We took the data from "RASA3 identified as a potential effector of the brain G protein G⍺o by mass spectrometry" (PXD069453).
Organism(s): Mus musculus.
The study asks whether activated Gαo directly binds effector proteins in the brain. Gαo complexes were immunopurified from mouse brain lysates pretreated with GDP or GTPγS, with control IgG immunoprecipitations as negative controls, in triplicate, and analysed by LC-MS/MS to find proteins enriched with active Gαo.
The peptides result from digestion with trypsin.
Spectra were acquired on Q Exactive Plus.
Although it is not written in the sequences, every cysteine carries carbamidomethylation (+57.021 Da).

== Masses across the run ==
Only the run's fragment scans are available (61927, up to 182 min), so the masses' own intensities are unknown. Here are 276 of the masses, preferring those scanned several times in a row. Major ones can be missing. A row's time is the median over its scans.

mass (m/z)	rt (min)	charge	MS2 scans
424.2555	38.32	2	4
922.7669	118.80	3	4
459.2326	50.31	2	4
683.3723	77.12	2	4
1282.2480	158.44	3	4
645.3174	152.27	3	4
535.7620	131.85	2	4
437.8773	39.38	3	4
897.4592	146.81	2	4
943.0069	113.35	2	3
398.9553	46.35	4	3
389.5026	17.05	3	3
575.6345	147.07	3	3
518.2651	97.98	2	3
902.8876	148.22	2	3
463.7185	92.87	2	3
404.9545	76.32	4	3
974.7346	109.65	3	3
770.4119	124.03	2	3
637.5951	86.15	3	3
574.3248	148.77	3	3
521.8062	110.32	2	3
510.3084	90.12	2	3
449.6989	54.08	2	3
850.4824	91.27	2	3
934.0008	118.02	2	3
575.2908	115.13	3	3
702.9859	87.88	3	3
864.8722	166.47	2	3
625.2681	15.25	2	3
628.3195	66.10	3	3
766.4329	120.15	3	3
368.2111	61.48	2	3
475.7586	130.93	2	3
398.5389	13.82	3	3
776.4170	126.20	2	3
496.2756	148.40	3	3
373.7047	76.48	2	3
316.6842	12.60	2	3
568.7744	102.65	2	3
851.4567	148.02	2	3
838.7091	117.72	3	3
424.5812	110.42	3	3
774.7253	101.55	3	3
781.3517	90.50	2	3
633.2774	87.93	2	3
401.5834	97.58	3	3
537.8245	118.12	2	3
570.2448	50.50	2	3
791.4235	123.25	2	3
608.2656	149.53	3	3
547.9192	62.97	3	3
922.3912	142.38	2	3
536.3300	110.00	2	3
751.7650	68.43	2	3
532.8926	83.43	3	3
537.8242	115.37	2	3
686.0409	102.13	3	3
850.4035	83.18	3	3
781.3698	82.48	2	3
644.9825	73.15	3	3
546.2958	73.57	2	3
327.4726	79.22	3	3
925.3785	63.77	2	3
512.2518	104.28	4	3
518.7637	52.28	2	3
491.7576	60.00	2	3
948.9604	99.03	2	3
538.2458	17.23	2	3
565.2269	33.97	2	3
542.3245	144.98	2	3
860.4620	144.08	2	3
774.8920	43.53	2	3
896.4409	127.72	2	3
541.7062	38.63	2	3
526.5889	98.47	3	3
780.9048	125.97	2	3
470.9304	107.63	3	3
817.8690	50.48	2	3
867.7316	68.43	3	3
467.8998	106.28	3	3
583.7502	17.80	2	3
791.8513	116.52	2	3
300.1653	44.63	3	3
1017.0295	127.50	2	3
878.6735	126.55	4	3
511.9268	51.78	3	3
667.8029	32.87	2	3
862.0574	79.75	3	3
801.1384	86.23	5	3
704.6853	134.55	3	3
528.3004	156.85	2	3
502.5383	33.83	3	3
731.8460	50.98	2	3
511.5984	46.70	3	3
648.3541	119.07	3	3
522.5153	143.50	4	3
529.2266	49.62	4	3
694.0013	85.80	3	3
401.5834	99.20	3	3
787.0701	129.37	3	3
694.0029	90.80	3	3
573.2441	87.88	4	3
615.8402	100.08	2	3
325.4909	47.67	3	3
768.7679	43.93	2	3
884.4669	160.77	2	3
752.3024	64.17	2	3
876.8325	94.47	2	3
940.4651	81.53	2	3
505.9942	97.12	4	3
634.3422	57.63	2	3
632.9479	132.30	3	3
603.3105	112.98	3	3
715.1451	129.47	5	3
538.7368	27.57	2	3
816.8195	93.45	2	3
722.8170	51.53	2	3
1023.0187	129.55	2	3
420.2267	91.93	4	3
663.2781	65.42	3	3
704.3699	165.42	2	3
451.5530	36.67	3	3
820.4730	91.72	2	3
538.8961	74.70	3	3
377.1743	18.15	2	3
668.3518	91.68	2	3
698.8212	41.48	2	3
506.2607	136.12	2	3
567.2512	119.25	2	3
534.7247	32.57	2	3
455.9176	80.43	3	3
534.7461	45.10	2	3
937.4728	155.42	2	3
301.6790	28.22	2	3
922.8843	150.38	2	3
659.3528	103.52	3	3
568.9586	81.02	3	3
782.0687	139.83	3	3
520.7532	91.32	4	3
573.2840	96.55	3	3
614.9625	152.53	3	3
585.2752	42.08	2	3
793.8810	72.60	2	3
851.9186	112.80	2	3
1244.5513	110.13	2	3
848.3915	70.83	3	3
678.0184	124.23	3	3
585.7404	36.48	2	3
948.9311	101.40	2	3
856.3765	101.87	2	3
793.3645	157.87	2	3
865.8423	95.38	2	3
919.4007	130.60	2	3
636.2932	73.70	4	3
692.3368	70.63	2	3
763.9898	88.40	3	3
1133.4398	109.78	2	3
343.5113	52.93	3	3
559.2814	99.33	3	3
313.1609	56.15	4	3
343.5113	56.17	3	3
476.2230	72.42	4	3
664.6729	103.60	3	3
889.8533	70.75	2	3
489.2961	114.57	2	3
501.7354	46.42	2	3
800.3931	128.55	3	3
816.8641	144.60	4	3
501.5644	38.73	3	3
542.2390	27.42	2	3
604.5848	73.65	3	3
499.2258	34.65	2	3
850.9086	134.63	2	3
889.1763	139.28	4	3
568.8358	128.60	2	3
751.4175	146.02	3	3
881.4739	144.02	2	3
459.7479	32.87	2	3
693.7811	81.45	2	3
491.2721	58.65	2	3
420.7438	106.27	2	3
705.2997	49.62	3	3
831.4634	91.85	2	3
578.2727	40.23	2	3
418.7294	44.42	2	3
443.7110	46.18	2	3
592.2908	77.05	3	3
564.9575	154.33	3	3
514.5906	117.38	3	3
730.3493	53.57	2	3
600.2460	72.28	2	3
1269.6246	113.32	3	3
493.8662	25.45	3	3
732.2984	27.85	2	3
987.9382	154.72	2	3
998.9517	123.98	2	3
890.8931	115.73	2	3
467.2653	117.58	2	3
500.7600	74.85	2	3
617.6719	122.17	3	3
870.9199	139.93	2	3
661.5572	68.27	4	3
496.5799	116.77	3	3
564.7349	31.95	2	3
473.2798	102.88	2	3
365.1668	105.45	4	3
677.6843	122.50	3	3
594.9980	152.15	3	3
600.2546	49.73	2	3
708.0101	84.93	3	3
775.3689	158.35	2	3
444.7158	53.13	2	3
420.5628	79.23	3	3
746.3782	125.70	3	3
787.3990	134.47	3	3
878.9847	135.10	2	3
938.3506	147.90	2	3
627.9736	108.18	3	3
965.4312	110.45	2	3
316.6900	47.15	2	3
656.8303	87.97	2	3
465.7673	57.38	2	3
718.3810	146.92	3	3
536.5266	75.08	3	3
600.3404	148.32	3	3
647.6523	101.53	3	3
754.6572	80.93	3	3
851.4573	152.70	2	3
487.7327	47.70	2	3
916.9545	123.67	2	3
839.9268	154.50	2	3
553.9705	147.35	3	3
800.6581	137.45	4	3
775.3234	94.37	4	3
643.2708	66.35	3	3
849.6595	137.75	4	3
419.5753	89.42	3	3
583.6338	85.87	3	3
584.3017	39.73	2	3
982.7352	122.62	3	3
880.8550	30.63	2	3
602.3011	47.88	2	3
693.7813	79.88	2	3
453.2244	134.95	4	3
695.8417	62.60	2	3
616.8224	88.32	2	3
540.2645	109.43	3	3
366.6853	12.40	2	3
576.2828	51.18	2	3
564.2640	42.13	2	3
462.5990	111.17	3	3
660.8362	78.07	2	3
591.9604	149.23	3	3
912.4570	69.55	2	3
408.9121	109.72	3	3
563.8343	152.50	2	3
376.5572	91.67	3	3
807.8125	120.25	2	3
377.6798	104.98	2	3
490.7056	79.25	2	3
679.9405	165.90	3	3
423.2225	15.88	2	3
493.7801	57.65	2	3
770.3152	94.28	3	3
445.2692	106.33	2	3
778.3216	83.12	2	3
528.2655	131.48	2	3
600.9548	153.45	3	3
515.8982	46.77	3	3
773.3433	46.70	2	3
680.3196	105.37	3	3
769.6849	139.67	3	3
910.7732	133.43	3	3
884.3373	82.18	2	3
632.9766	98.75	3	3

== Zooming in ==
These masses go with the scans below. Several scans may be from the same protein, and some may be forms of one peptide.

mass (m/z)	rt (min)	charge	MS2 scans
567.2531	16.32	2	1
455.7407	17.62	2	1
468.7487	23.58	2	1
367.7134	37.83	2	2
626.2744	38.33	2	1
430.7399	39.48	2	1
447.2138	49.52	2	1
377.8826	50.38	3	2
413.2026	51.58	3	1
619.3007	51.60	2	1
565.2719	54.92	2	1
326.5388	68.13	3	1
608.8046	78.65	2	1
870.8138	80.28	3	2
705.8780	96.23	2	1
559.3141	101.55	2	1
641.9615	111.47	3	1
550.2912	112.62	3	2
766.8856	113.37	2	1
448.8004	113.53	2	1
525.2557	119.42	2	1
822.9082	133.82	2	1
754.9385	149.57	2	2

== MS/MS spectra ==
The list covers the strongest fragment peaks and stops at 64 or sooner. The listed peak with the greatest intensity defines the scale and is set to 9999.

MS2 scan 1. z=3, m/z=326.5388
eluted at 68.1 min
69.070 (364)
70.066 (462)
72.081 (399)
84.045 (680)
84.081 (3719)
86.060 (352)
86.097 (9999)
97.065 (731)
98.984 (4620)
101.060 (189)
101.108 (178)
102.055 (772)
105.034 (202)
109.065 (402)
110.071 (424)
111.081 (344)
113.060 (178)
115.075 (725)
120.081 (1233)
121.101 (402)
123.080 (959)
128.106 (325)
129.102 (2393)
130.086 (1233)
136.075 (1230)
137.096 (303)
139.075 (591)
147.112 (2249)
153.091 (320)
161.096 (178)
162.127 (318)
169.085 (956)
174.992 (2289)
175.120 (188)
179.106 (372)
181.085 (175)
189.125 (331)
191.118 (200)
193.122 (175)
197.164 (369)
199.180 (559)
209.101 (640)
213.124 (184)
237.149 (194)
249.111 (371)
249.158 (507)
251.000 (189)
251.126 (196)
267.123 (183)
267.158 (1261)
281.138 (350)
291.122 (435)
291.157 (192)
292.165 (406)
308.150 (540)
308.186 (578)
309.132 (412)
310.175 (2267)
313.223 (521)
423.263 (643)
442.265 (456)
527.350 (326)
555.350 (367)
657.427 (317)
Assignments: {"y1+": 147.112, "y2+": 310.175, "y3+": 423.263, "b3+": 313.223, "b4+": 442.265, "b5+": 555.350, "y1-H2O+": 129.102, "y1-NH3+": 130.086, "y2-H2O+": 292.165, "b4-NH3++": 213.124, "a1+": 101.108, "immonium E-H2O": 84.045, "immonium K-NH3": 84.081, "immonium L/I": 86.097, "immonium E": 102.055, "immonium Y": 136.075}
Proposed sequence: KIAELIYK
ID confidence: 98%
Lower-ranked matches: n/a

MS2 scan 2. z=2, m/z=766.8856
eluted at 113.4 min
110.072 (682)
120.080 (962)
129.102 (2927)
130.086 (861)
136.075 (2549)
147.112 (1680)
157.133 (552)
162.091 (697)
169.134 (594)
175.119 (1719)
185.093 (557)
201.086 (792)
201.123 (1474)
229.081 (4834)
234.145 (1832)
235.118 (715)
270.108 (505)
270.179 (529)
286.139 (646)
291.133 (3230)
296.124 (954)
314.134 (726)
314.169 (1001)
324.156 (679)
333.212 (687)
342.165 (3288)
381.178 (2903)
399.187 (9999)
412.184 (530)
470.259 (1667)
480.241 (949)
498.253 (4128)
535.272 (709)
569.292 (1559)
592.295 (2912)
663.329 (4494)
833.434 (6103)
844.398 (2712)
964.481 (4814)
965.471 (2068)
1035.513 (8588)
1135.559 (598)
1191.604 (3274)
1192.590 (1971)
Assignments: {"y1+": 147.112, "y2+": 234.145, "y3+": 333.212, "y5+": 535.272, "y6+": 592.295, "y7+": 663.329, "y9+": 833.434, "y10+": 964.481, "y11+": 1035.513, "y13+": 1191.604, "b2+": 229.081, "b3+": 342.165, "b4+": 399.187, "b5+": 498.253, "b6+": 569.292, "y1-H2O+": 129.102, "y1-NH3+": 130.086, "b3-H2O+": 324.156, "b4-H2O+": 381.178, "b5-H2O+": 480.241, "a2+": 201.086, "a3+": 314.169, "a5+": 470.259, "int IGV": 270.179, "int DIG": 286.139}
Proposed sequence: (+42.01)-ADIGVAMGIAGSDVSK
ID confidence: 85%
Lower-ranked matches: n/a

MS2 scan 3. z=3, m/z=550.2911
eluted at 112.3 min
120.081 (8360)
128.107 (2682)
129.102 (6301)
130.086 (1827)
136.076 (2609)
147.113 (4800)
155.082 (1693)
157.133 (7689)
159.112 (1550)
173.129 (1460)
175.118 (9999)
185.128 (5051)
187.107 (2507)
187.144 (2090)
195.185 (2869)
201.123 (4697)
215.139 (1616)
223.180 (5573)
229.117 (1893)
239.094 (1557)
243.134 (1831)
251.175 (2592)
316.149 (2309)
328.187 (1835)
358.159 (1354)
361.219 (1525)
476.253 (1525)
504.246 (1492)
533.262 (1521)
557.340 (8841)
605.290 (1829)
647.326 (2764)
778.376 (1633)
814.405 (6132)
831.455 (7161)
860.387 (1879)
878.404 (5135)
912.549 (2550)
Assignments: -
Proposed sequence: no reliable match

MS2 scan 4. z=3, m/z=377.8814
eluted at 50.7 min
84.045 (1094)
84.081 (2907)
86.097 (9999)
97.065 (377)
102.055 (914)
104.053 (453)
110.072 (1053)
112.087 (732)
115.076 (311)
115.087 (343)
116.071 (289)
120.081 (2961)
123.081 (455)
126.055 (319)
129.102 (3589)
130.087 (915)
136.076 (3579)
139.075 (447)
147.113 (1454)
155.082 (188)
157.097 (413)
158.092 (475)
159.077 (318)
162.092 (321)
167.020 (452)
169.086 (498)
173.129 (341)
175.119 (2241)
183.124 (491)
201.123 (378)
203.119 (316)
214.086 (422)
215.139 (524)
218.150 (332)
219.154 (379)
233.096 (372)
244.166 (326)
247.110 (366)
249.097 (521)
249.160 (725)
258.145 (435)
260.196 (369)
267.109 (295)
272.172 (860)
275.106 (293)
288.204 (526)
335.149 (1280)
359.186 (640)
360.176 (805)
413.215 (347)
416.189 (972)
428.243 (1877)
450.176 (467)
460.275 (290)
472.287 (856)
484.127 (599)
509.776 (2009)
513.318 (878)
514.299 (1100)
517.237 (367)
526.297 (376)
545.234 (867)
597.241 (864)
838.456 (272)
Assignments: {"y1+": 175.119, "y2+": 288.204, "y4+": 513.318, "y7++": 428.243, "y8++": 509.776, "y1-NH3+": 158.092, "y7-NH3+": 838.456, "a2+": 249.160, "immonium E-H2O": 84.045, "immonium L/I": 86.097, "immonium E": 102.055, "immonium R-NH3": 112.087, "immonium Y": 136.076}
Proposed sequence: LYGREPQLR
ID confidence: 80%
Lower-ranked matches: n/a

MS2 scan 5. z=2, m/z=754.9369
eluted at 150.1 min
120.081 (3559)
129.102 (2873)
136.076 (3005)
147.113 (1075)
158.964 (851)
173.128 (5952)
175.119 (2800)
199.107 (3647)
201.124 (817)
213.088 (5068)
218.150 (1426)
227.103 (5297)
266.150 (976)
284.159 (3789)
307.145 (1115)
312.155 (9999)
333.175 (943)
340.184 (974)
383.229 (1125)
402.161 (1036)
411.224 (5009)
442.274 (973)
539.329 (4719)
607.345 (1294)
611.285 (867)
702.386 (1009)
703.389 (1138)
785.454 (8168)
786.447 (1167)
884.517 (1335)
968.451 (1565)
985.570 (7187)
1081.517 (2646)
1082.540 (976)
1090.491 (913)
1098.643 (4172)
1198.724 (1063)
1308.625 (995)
Assignments: {"y1+": 175.119, "y7+": 785.454, "y8+": 884.517, "y9+": 985.570, "y10+": 1098.643, "b2+": 213.088, "b3+": 312.155, "b4+": 411.224, "b6-H2O+": 607.345, "a3+": 284.159, "a4+": 383.229, "int TV-CO": 173.128, "int TV": 201.124}
Proposed sequence: (+26.02)-EGVVITVPAIISER
ID confidence: 90%
Lower-ranked matches: n/a

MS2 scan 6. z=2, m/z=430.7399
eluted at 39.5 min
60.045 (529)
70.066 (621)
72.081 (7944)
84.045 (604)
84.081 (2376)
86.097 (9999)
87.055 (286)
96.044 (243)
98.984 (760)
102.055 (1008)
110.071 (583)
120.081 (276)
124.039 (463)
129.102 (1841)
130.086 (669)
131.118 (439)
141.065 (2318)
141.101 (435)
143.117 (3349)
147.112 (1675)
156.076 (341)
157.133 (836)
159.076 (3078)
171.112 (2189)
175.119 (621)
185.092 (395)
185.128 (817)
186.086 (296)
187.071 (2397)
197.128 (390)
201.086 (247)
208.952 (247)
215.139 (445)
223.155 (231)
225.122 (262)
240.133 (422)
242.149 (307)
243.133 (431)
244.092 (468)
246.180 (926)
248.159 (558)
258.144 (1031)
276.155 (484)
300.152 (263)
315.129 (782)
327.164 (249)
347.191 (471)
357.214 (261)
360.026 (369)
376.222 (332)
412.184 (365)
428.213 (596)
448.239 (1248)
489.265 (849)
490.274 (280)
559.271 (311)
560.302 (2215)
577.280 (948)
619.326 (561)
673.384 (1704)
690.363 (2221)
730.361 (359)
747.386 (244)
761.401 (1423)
Assignments: {"y1+": 147.112, "y2+": 276.155, "y3+": 347.191, "y4+": 448.239, "y5+": 577.280, "y6+": 690.363, "y7+": 761.401, "b2+": 171.112, "y1-H2O+": 129.102, "y1-NH3+": 130.086, "y2-H2O+": 258.144, "y5-H2O+": 559.271, "a2+": 143.117, "int AL-CO": 157.133, "int AL": 185.128, "int AE": 201.086, "int LE-CO": 215.139, "int LE-H2O": 225.122, "int LE": 243.133, "immonium V": 72.081, "immonium E-H2O": 84.045, "immonium K-NH3": 84.081, "immonium L/I": 86.097, "immonium E": 102.055}
Proposed sequence: VALETAEK
ID confidence: 99%
Lower-ranked matches: n/a

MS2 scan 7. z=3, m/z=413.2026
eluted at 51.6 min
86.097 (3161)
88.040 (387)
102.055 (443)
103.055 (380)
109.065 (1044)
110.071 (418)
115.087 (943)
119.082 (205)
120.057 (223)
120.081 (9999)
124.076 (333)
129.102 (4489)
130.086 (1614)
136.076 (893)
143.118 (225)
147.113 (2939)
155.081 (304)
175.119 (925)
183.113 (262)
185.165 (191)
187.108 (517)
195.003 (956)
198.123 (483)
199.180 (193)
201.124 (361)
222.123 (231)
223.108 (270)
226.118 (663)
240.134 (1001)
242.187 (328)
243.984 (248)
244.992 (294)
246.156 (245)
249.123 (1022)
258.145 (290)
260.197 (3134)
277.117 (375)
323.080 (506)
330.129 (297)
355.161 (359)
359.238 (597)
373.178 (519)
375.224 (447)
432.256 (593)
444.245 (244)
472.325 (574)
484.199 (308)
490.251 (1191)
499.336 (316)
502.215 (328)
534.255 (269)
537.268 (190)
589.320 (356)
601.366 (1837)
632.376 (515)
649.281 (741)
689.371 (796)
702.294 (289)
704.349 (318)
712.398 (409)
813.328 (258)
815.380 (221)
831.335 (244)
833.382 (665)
Assignments: {"y1+": 147.113, "y2+": 260.197, "y3+": 375.224, "y4+": 490.251, "y5+": 589.320, "y6+": 704.349, "y7+": 833.382, "b2+": 277.117, "b4+": 534.255, "b5+": 649.281, "y1-H2O+": 129.102, "y1-NH3+": 130.086, "y2-H2O+": 242.187, "y7-H2O+": 815.380, "a2+": 249.123, "int EK-H2O": 240.134, "int EK": 258.145, "int DVD": 330.129, "int EKED": 502.215, "immonium L/I": 86.097, "immonium D": 88.040, "immonium E": 102.055, "immonium F": 120.081}
Proposed sequence: FEKEDVDDIK
ID confidence: 99%
Lower-ranked matches: n/a

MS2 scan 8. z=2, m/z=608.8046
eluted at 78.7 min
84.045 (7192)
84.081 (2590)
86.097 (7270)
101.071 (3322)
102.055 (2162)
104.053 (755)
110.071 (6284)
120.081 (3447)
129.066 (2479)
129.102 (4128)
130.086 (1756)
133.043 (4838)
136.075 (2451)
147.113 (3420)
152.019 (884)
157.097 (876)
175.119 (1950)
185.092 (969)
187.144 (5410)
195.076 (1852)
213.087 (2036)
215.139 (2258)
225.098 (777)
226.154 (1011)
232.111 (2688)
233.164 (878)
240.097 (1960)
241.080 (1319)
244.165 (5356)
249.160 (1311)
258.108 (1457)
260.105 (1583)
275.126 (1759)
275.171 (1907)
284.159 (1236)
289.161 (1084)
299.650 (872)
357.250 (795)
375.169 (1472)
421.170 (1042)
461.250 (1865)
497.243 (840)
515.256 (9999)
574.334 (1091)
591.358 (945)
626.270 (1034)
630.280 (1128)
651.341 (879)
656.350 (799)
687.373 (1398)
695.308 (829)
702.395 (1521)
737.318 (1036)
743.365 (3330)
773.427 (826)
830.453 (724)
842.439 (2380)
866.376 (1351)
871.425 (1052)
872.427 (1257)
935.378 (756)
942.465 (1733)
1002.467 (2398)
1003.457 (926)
Assignments: {"y1+": 175.119, "y2+": 289.161, "y4+": 515.256, "y5+": 630.280, "y6+": 743.365, "y7+": 842.439, "y8+": 1002.467, "b2+": 215.139, "b3+": 375.169, "y4-H2O+": 497.243, "a2+": 187.144, "immonium E-H2O": 84.045, "immonium L/I": 86.097, "immonium E": 102.055, "immonium C(cam)": 133.043}
Proposed sequence: TLCVIDPENR
ID confidence: 99%
Lower-ranked matches: n/a

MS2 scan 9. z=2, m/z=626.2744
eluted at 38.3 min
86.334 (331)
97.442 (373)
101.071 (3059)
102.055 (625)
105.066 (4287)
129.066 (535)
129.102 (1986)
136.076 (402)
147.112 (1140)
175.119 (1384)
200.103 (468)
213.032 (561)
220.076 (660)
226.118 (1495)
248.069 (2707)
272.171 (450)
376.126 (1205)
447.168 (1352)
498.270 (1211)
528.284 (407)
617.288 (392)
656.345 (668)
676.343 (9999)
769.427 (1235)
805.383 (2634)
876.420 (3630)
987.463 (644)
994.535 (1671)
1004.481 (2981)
Assignments: {"y1+": 175.119, "y6+": 676.343, "y7+": 805.383, "y8+": 876.420, "y9+": 1004.481, "b2+": 248.069, "b3+": 376.126, "b4+": 447.168, "y9-NH3+": 987.463, "a2+": 220.076, "int QA": 200.103, "immonium Q": 101.071}
Proposed sequence: SCQAQ(+0.98)PTTMAR
ID confidence: 99%
Lower-ranked matches: n/a

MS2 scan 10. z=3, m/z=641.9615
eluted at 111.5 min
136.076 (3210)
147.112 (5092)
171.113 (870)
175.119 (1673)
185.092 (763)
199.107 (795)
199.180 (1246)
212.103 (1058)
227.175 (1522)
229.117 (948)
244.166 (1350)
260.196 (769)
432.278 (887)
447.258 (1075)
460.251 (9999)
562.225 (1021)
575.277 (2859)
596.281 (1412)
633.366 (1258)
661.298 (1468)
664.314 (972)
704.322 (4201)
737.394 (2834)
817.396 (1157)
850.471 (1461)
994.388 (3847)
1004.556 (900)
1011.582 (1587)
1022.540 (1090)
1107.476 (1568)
Assignments: {"y1+": 175.119, "y4+": 460.251, "y5+": 575.277, "y6+": 704.322, "y7+": 817.396, "b5+": 562.225, "b6+": 661.298, "b9+": 994.388, "b10+": 1107.476, "int PT-CO": 171.113, "int PT": 199.107, "int LL-CO": 199.180, "int LL": 227.175, "int DL": 229.117, "immonium Y": 136.076}
Proposed sequence: SSSYHVSMDLLEDPTSR
ID confidence: 99%
Lower-ranked matches: n/a

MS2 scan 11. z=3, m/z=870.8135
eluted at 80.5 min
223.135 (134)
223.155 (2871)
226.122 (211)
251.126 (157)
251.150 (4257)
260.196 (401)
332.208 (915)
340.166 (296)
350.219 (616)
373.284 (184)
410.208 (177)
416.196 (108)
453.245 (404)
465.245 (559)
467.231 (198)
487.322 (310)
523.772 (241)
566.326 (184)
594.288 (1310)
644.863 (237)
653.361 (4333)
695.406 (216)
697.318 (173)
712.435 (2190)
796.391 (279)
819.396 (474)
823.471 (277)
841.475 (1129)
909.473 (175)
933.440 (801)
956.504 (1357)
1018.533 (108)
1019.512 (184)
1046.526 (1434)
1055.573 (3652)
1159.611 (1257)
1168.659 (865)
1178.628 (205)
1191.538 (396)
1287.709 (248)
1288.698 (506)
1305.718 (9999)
Assignments: -
Proposed sequence: no peptide assigned

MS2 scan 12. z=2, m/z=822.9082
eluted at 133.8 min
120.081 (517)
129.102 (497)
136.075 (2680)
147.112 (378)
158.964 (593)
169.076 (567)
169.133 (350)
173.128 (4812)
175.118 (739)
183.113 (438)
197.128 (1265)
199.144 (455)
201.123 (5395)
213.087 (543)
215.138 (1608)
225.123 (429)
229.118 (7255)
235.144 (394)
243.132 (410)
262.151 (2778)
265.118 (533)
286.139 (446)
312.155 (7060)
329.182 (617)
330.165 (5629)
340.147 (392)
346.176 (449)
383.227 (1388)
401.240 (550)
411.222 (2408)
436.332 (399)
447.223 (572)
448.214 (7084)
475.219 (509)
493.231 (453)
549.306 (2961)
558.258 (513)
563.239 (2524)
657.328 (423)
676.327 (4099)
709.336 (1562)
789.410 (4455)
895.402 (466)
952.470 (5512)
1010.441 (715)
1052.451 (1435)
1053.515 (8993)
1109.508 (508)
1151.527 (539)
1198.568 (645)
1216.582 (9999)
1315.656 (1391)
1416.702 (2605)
Assignments: {"y1+": 175.118, "y2+": 262.151, "y4+": 448.214, "y5+": 563.239, "y6+": 676.327, "y7+": 789.410, "y8+": 952.470, "y9+": 1053.515, "y10+": 1216.582, "y11+": 1315.656, "y12+": 1416.702, "b2+": 229.118, "b3+": 330.165, "y10-H2O+": 1198.568, "b3-H2O+": 312.155, "b4-H2O+": 411.222, "a2+": 201.123, "int YT": 265.118, "int LDG": 286.139, "int ETVY": 493.231, "immonium Y": 136.075}
Proposed sequence: VETVYTYLLDGESR
ID confidence: 99%
Lower-ranked matches: n/a

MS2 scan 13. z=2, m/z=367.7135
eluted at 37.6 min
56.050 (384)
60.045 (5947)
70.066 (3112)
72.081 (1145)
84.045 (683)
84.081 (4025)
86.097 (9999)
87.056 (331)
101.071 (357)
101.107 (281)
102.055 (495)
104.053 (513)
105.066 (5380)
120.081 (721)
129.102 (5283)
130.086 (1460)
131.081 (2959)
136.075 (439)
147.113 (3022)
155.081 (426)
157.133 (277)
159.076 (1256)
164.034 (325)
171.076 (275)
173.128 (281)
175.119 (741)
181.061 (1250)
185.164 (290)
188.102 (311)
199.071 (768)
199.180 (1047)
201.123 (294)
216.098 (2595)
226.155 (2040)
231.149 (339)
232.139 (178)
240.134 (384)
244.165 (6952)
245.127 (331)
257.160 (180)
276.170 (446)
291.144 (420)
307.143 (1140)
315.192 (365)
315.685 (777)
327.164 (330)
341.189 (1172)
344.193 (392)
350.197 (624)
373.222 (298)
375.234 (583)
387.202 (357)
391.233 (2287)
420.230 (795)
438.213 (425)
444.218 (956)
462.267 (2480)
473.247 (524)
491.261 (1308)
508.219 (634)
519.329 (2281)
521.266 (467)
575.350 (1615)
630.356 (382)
Assignments: {"y1+": 147.113, "y2+": 244.165, "y3+": 391.233, "b4+": 344.193, "b5+": 491.261, "y1-H2O+": 129.102, "y1-NH3+": 130.086, "y2-H2O+": 226.155, "y3-H2O+": 373.222, "b4-NH3+": 327.164, "b5-H2O+": 473.247, "a1+": 101.107, "int ASG": 216.098, "immonium S": 60.045, "immonium P": 70.066, "immonium K-NH3": 84.081, "immonium F": 120.081}
Proposed sequence: KASGFPK
ID confidence: 75%
Lower-ranked matches: n/a

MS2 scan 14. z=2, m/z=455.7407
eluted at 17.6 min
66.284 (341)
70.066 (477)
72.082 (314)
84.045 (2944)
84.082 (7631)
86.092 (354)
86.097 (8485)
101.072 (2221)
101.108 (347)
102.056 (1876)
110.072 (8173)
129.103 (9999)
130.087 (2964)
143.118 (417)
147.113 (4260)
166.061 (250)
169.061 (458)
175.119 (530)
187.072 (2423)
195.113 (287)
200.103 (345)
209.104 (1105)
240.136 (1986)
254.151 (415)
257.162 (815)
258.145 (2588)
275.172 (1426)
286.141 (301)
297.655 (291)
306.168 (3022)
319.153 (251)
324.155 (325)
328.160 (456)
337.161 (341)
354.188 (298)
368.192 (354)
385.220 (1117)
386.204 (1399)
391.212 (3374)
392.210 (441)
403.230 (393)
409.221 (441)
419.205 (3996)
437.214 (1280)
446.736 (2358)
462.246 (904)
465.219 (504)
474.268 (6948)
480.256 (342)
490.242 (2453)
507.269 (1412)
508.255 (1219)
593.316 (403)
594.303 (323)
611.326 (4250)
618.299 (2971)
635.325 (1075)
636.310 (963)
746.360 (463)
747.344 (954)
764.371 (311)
Assignments: {"y1+": 147.113, "y2+": 275.172, "y3+": 403.230, "y4+": 474.268, "y5+": 611.326, "y5++": 306.168, "b2+": 187.072, "b4+": 437.214, "b5+": 508.255, "b6+": 636.310, "b7+": 764.371, "y1-H2O+": 129.103, "y1-NH3+": 130.087, "y2-H2O+": 257.162, "y2-NH3+": 258.145, "y3-H2O+": 385.220, "y3-NH3+": 386.204, "y5-NH3+": 594.303, "y5-NH3++": 297.655, "b2-H2O+": 169.061, "b4-H2O+": 419.205, "b5-H2O+": 490.242, "b6-H2O+": 618.299, "b7-H2O+": 746.360, "b7-NH3+": 747.344, "a1+": 102.056, "a4+": 409.221, "a5+": 480.256, "precursor-H2O++": 446.736, "int AQ": 200.103, "int HA": 209.104, "int AQQ": 328.160, "int HAQ": 337.161, "int HAQQ": 465.219, "immonium E-H2O": 84.045, "immonium K-NH3": 84.082, "immonium L/I": 86.097, "immonium Q": 101.072, "immonium K": 101.108, "immonium H": 110.072}
Proposed sequence: EGIHAQQK
ID confidence: 99%
Lower-ranked matches: n/a

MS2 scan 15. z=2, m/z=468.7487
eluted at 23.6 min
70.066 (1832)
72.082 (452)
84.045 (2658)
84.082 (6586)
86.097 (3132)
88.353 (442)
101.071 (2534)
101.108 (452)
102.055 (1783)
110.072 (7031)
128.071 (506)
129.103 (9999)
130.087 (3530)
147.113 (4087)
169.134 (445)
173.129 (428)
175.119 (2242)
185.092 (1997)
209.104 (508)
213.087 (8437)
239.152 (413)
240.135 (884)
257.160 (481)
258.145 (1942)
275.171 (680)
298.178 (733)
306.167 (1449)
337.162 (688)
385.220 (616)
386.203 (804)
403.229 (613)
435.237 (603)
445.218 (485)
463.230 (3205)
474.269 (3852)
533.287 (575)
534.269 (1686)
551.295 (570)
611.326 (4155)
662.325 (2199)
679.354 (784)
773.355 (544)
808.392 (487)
Relative to scan 14, this peptide measures about 26.02 Da heavier. Recurring here: that scan's y1+, y2+, y3+, y4+, y5+ and y5++. Moved by the same mass: that scan's b2+ to 213.087, b4+ to 463.230, b5+ to 534.269, b6+ to 662.325.
Assignments: {"y1+": 147.113, "y2+": 275.171, "y3+": 403.229, "y4+": 474.269, "y5+": 611.326, "y5++": 306.167, "b2+": 213.087, "b4+": 463.230, "b5+": 534.269, "b6+": 662.325, "y1-H2O+": 129.103, "y1-NH3+": 130.087, "y2-H2O+": 257.160, "y2-NH3+": 258.145, "y3-H2O+": 385.220, "y3-NH3+": 386.203, "b4-H2O+": 445.218, "b7-NH3+": 773.355, "a1+": 128.071, "a2+": 185.092, "a3+": 298.178, "a4+": 435.237, "int HA": 209.104, "int HAQ": 337.162, "immonium E-H2O": 84.045, "immonium K-NH3": 84.082, "immonium L/I": 86.097, "immonium Q": 101.071, "immonium K": 101.108, "immonium E": 102.055, "immonium H": 110.072}
Proposed sequence: (+26.02)-EGIHAQQK
ID confidence: 90%
Lower-ranked matches: n/a

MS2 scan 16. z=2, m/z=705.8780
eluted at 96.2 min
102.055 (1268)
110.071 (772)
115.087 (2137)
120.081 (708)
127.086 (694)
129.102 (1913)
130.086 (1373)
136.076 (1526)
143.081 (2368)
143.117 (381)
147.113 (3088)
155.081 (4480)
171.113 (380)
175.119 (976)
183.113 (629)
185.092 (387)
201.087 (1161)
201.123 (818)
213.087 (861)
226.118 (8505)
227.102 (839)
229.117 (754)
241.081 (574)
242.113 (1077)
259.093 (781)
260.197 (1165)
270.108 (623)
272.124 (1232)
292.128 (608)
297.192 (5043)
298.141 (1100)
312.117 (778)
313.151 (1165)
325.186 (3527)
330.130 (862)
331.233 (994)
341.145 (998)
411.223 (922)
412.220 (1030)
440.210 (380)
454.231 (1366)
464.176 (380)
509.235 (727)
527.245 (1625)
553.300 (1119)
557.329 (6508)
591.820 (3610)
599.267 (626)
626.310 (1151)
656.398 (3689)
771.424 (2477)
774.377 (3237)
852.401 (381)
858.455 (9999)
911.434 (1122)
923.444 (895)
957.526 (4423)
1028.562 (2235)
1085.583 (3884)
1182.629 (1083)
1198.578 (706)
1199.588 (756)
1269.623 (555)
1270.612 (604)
Assignments: {"y1+": 147.113, "y2+": 260.197, "y3+": 331.233, "y5+": 557.329, "y6+": 656.398, "y7+": 771.424, "y8+": 858.455, "y9+": 957.526, "y10+": 1028.562, "y11+": 1085.583, "y12+": 1182.629, "y12++": 591.820, "b2+": 229.117, "b5+": 454.231, "b6+": 553.300, "y1-H2O+": 129.102, "y1-NH3+": 130.086, "a2+": 201.123, "int PG-CO": 127.086, "int AV-CO": 143.117, "int PG": 155.081, "int AV": 171.113, "int DP-CO": 185.092, "int EA": 201.087, "int DP": 213.087, "int PGA": 226.118, "int PE": 227.102, "int DPG": 270.108, "int PEA": 298.141, "int PGAV": 325.186, "int DPGA": 341.145, "int PEAI": 411.223, "int PGAVS": 412.220, "int PGAVSD": 527.245, "immonium E": 102.055}
Proposed sequence: LDPGAVSDVPEAIK
ID confidence: 99%
Lower-ranked matches: n/a

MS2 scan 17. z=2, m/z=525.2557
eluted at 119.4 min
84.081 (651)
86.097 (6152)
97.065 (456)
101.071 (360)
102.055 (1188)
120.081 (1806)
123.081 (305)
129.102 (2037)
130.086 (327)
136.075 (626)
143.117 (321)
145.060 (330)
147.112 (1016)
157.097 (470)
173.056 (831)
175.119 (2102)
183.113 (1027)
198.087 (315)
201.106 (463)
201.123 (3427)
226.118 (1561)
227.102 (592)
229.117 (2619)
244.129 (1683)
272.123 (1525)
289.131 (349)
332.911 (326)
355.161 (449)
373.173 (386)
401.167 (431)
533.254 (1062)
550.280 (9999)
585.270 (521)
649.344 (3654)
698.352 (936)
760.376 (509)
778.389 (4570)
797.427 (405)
Assignments: {"y1+": 175.119, "y4+": 550.280, "y5+": 649.344, "y6+": 778.389, "b2+": 173.056, "b3+": 272.123, "b4+": 401.167, "y2-NH3+": 289.131, "y4-NH3+": 533.254, "y6-H2O+": 760.376, "a2+": 145.060, "a3+": 244.129, "a4+": 373.173, "int GV-CO": 129.102, "int GV": 157.097, "int VE-CO": 201.123, "int VE": 229.117, "immonium E": 102.055, "immonium F": 120.081}
Proposed sequence: N(+0.98)GVEVPFMR
ID confidence: 98%
Lower-ranked matches: n/a

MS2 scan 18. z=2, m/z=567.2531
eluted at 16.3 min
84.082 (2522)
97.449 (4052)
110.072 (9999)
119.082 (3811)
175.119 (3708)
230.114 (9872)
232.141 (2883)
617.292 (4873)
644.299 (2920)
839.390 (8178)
Assignments: {"y1+": 175.119, "y2+": 232.141, "y5+": 644.299, "b2+": 230.114, "y7-CH4SO+": 839.390, "immonium H": 110.072}
Proposed sequence: TQMQQM(+15.99)HGR with an M+1 precursor
ID confidence: 85%
Lower-ranked matches: TQM(+15.99)QQMHGR with an M+1 precursor 10%
Positional isomers that this scan does not fully resolve.

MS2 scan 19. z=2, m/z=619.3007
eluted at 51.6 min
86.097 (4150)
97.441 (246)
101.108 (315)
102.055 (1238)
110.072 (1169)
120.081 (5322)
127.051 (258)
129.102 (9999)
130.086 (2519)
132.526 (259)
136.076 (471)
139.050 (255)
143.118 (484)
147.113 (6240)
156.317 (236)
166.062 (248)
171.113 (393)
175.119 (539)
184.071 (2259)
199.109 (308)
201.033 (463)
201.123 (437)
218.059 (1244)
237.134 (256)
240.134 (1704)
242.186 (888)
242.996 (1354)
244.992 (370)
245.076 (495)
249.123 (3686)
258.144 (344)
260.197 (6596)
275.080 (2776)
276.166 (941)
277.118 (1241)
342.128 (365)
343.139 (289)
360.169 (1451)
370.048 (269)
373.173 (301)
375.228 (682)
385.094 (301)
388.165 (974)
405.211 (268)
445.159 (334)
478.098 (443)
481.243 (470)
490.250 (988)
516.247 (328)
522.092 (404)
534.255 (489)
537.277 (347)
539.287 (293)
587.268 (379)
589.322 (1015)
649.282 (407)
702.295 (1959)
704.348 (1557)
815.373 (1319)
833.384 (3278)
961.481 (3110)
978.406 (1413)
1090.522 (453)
The same neutral mass as scan 7, in a different charge state and at about the same time. Shared peaks include that scan's b5+, y1+, y2+, y3+, y4+, y5+, y6+ and y7+.
Assignments: {"y1+": 147.113, "y2+": 260.197, "y3+": 375.228, "y4+": 490.250, "y5+": 589.322, "y6+": 704.348, "y7+": 833.384, "y8+": 961.481, "y8++": 481.243, "y9+": 1090.522, "b2+": 277.118, "b3+": 405.211, "b4+": 534.255, "b5+": 649.282, "b8+": 978.406, "y1-H2O+": 129.102, "y1-NH3+": 130.086, "y2-H2O+": 242.186, "y7-H2O+": 815.373, "b4-H2O+": 516.247, "a2+": 249.123, "int EK-H2O": 240.134, "int ED": 245.076, "int EK": 258.144, "int KED": 373.173, "int DVDD": 445.159, "immonium L/I": 86.097, "immonium K": 101.108, "immonium E": 102.055, "immonium F": 120.081}
Proposed sequence: FEKEDVDDIK
ID confidence: 99%
Lower-ranked matches: n/a

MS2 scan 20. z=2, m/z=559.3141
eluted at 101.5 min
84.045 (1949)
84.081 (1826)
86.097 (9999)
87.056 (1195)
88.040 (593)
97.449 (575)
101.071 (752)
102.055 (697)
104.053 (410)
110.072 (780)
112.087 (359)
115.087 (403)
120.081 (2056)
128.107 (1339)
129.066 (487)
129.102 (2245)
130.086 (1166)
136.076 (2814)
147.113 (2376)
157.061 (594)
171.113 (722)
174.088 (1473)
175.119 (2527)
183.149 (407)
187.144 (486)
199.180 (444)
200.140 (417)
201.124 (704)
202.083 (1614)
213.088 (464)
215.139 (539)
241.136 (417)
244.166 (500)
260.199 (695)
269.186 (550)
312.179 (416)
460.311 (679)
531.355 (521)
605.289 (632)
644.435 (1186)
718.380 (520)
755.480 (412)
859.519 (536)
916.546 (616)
Assignments: {"y1+": 147.113, "y2+": 260.199, "y4+": 460.311, "y5+": 531.355, "y6+": 644.435, "y8+": 859.519, "y9+": 916.546, "b2+": 202.083, "y1-H2O+": 129.102, "y1-NH3+": 130.086, "y7-NH3+": 755.480, "a1+": 87.056, "a2+": 174.088, "int SL": 201.124, "immonium Q-NH3": 84.045, "immonium K-NH3": 84.081, "immonium L/I": 86.097, "immonium Q": 101.071}
Proposed sequence: NSGSQLASLLK
ID confidence: 99%
Lower-ranked matches: n/a

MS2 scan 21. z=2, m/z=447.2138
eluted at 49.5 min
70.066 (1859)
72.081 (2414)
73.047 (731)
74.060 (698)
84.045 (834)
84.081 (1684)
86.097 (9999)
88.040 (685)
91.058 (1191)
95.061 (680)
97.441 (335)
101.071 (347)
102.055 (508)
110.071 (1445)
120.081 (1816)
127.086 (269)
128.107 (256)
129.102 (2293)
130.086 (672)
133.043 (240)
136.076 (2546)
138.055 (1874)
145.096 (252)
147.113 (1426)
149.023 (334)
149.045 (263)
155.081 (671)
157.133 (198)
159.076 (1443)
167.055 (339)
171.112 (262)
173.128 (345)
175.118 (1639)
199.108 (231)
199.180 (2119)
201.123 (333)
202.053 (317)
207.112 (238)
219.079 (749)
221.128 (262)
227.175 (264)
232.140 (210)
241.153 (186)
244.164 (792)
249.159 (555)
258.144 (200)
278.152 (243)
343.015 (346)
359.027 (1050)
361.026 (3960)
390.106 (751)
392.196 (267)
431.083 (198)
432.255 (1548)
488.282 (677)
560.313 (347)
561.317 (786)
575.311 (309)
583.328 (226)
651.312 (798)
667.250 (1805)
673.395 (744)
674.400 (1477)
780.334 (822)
Assignments: {"y1+": 147.113, "y2+": 278.152, "y3+": 392.196, "y5+": 667.250, "y6+": 780.334, "b2+": 227.175, "y1-H2O+": 129.102, "y1-NH3+": 130.086, "a2+": 199.180, "int CDN": 390.106, "immonium K-NH3": 84.081, "immonium L/I": 86.097, "immonium D": 88.040, "immonium C(cam)": 133.043}
Proposed sequence: LLCDNMK
ID confidence: 95%
Lower-ranked matches: n/a

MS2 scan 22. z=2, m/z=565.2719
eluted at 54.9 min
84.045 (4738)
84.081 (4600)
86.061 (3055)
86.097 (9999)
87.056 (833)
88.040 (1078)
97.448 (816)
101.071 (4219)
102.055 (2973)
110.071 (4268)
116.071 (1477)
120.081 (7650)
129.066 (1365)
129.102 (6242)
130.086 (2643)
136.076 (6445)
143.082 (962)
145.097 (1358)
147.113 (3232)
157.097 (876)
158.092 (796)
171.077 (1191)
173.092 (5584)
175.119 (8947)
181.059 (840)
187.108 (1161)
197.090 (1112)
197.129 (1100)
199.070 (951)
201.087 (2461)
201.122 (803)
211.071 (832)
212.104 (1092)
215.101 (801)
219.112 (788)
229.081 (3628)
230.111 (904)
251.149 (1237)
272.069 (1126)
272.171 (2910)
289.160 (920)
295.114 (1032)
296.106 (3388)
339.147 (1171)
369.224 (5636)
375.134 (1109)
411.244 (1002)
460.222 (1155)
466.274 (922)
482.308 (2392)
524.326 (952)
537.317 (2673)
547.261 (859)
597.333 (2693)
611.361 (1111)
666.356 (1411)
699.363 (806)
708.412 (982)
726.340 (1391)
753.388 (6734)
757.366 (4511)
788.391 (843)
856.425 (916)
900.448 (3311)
Assignments: -
Proposed sequence: unassigned

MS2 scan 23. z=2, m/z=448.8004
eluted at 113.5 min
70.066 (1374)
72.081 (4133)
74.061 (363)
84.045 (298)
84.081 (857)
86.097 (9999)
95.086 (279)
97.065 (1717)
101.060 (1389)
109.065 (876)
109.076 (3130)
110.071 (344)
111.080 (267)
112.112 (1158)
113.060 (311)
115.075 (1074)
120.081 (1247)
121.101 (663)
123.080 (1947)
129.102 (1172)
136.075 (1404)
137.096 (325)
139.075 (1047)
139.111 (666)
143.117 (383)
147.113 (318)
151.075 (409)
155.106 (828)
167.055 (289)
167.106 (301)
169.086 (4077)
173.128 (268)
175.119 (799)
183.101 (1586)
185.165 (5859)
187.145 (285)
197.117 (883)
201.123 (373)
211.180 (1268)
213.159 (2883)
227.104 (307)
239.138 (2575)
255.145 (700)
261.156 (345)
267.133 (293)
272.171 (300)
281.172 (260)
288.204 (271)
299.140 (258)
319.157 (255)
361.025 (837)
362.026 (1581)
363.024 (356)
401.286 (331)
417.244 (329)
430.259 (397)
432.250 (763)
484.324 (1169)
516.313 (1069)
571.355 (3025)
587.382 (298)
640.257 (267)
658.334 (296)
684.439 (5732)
Assignments: {"y1+": 175.119, "y2+": 272.171, "y4+": 484.324, "y5+": 571.355, "y6+": 684.439, "b2+": 213.159, "y2-NH3+": 255.145, "a2+": 185.165, "int LS-CO": 173.128, "int LS": 201.123, "immonium P": 70.066, "immonium V": 72.081, "immonium L/I": 86.097}
Proposed sequence: LVLSVLPR
ID confidence: 98%
Lower-ranked matches: n/a

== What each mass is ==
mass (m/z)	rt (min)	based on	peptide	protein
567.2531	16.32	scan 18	TQMQQM(+15.99)HGR with an M+1 precursor (site uncertain)	Epha4
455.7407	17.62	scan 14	EGIHAQQK	CSN1S1 of Bos taurus, a contaminant
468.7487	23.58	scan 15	(+26.02)-EGIHAQQK	CSN1S1 of Bos taurus, a contaminant
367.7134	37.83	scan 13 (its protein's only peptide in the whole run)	KASGFPK (uncertain)	Alox5, if the peptide is right (rests on one peptide)
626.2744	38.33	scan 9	SCQAQ(+0.98)PTTMAR	CSN3 of Bos taurus, a contaminant
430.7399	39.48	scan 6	VALETAEK	Abr
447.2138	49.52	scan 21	LLCDNMK	Sgsm1
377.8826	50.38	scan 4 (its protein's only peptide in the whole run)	LYGREPQLR (uncertain)	Ambp, if the peptide is right (rests on one peptide)
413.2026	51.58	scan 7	FEKEDVDDIK	Snap47
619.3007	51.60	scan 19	FEKEDVDDIK	Snap47
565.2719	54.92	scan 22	not assigned	-
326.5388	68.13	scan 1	KIAELIYK	Pde2a
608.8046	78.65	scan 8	TLCVIDPENR	Pde4b
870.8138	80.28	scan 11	not assigned	-
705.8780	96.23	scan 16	LDPGAVSDVPEAIK	Pi4ka
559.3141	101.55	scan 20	NSGSQLASLLK	Sarm1
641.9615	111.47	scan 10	SSSYHVSMDLLEDPTSR	Scn2a
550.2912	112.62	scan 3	not assigned	-
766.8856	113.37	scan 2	(+42.01)-ADIGVAMGIAGSDVSK	Atp1a3
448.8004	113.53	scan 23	LVLSVLPR	Adcy8
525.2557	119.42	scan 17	N(+0.98)GVEVPFMR	Pi4ka
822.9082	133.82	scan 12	VETVYTYLLDGESR	Pde2a
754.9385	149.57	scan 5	(+26.02)-EGVVITVPAIISER	Snap47

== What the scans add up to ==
- Scans 1 and 12: 2 peptides of cGMP-dependent 3',5'-cyclic phosphodiesterase (Pde2a, Q922S4). These scans cover residues 76-89 and 820-827 of its 939 residues.
- Scans 5, 7 and 19: 2 peptides of Synaptosomal-associated protein 47 (Snap47, Q8R570). These scans cover residues 206-219 and 249-258 of its 413 residues.
- Scans 16 and 17: 2 peptides of Phosphatidylinositol 4-kinase alpha (Pi4ka, E9Q3L2). These scans cover residues 1245-1253 and 1581-1594 of its 2105 residues.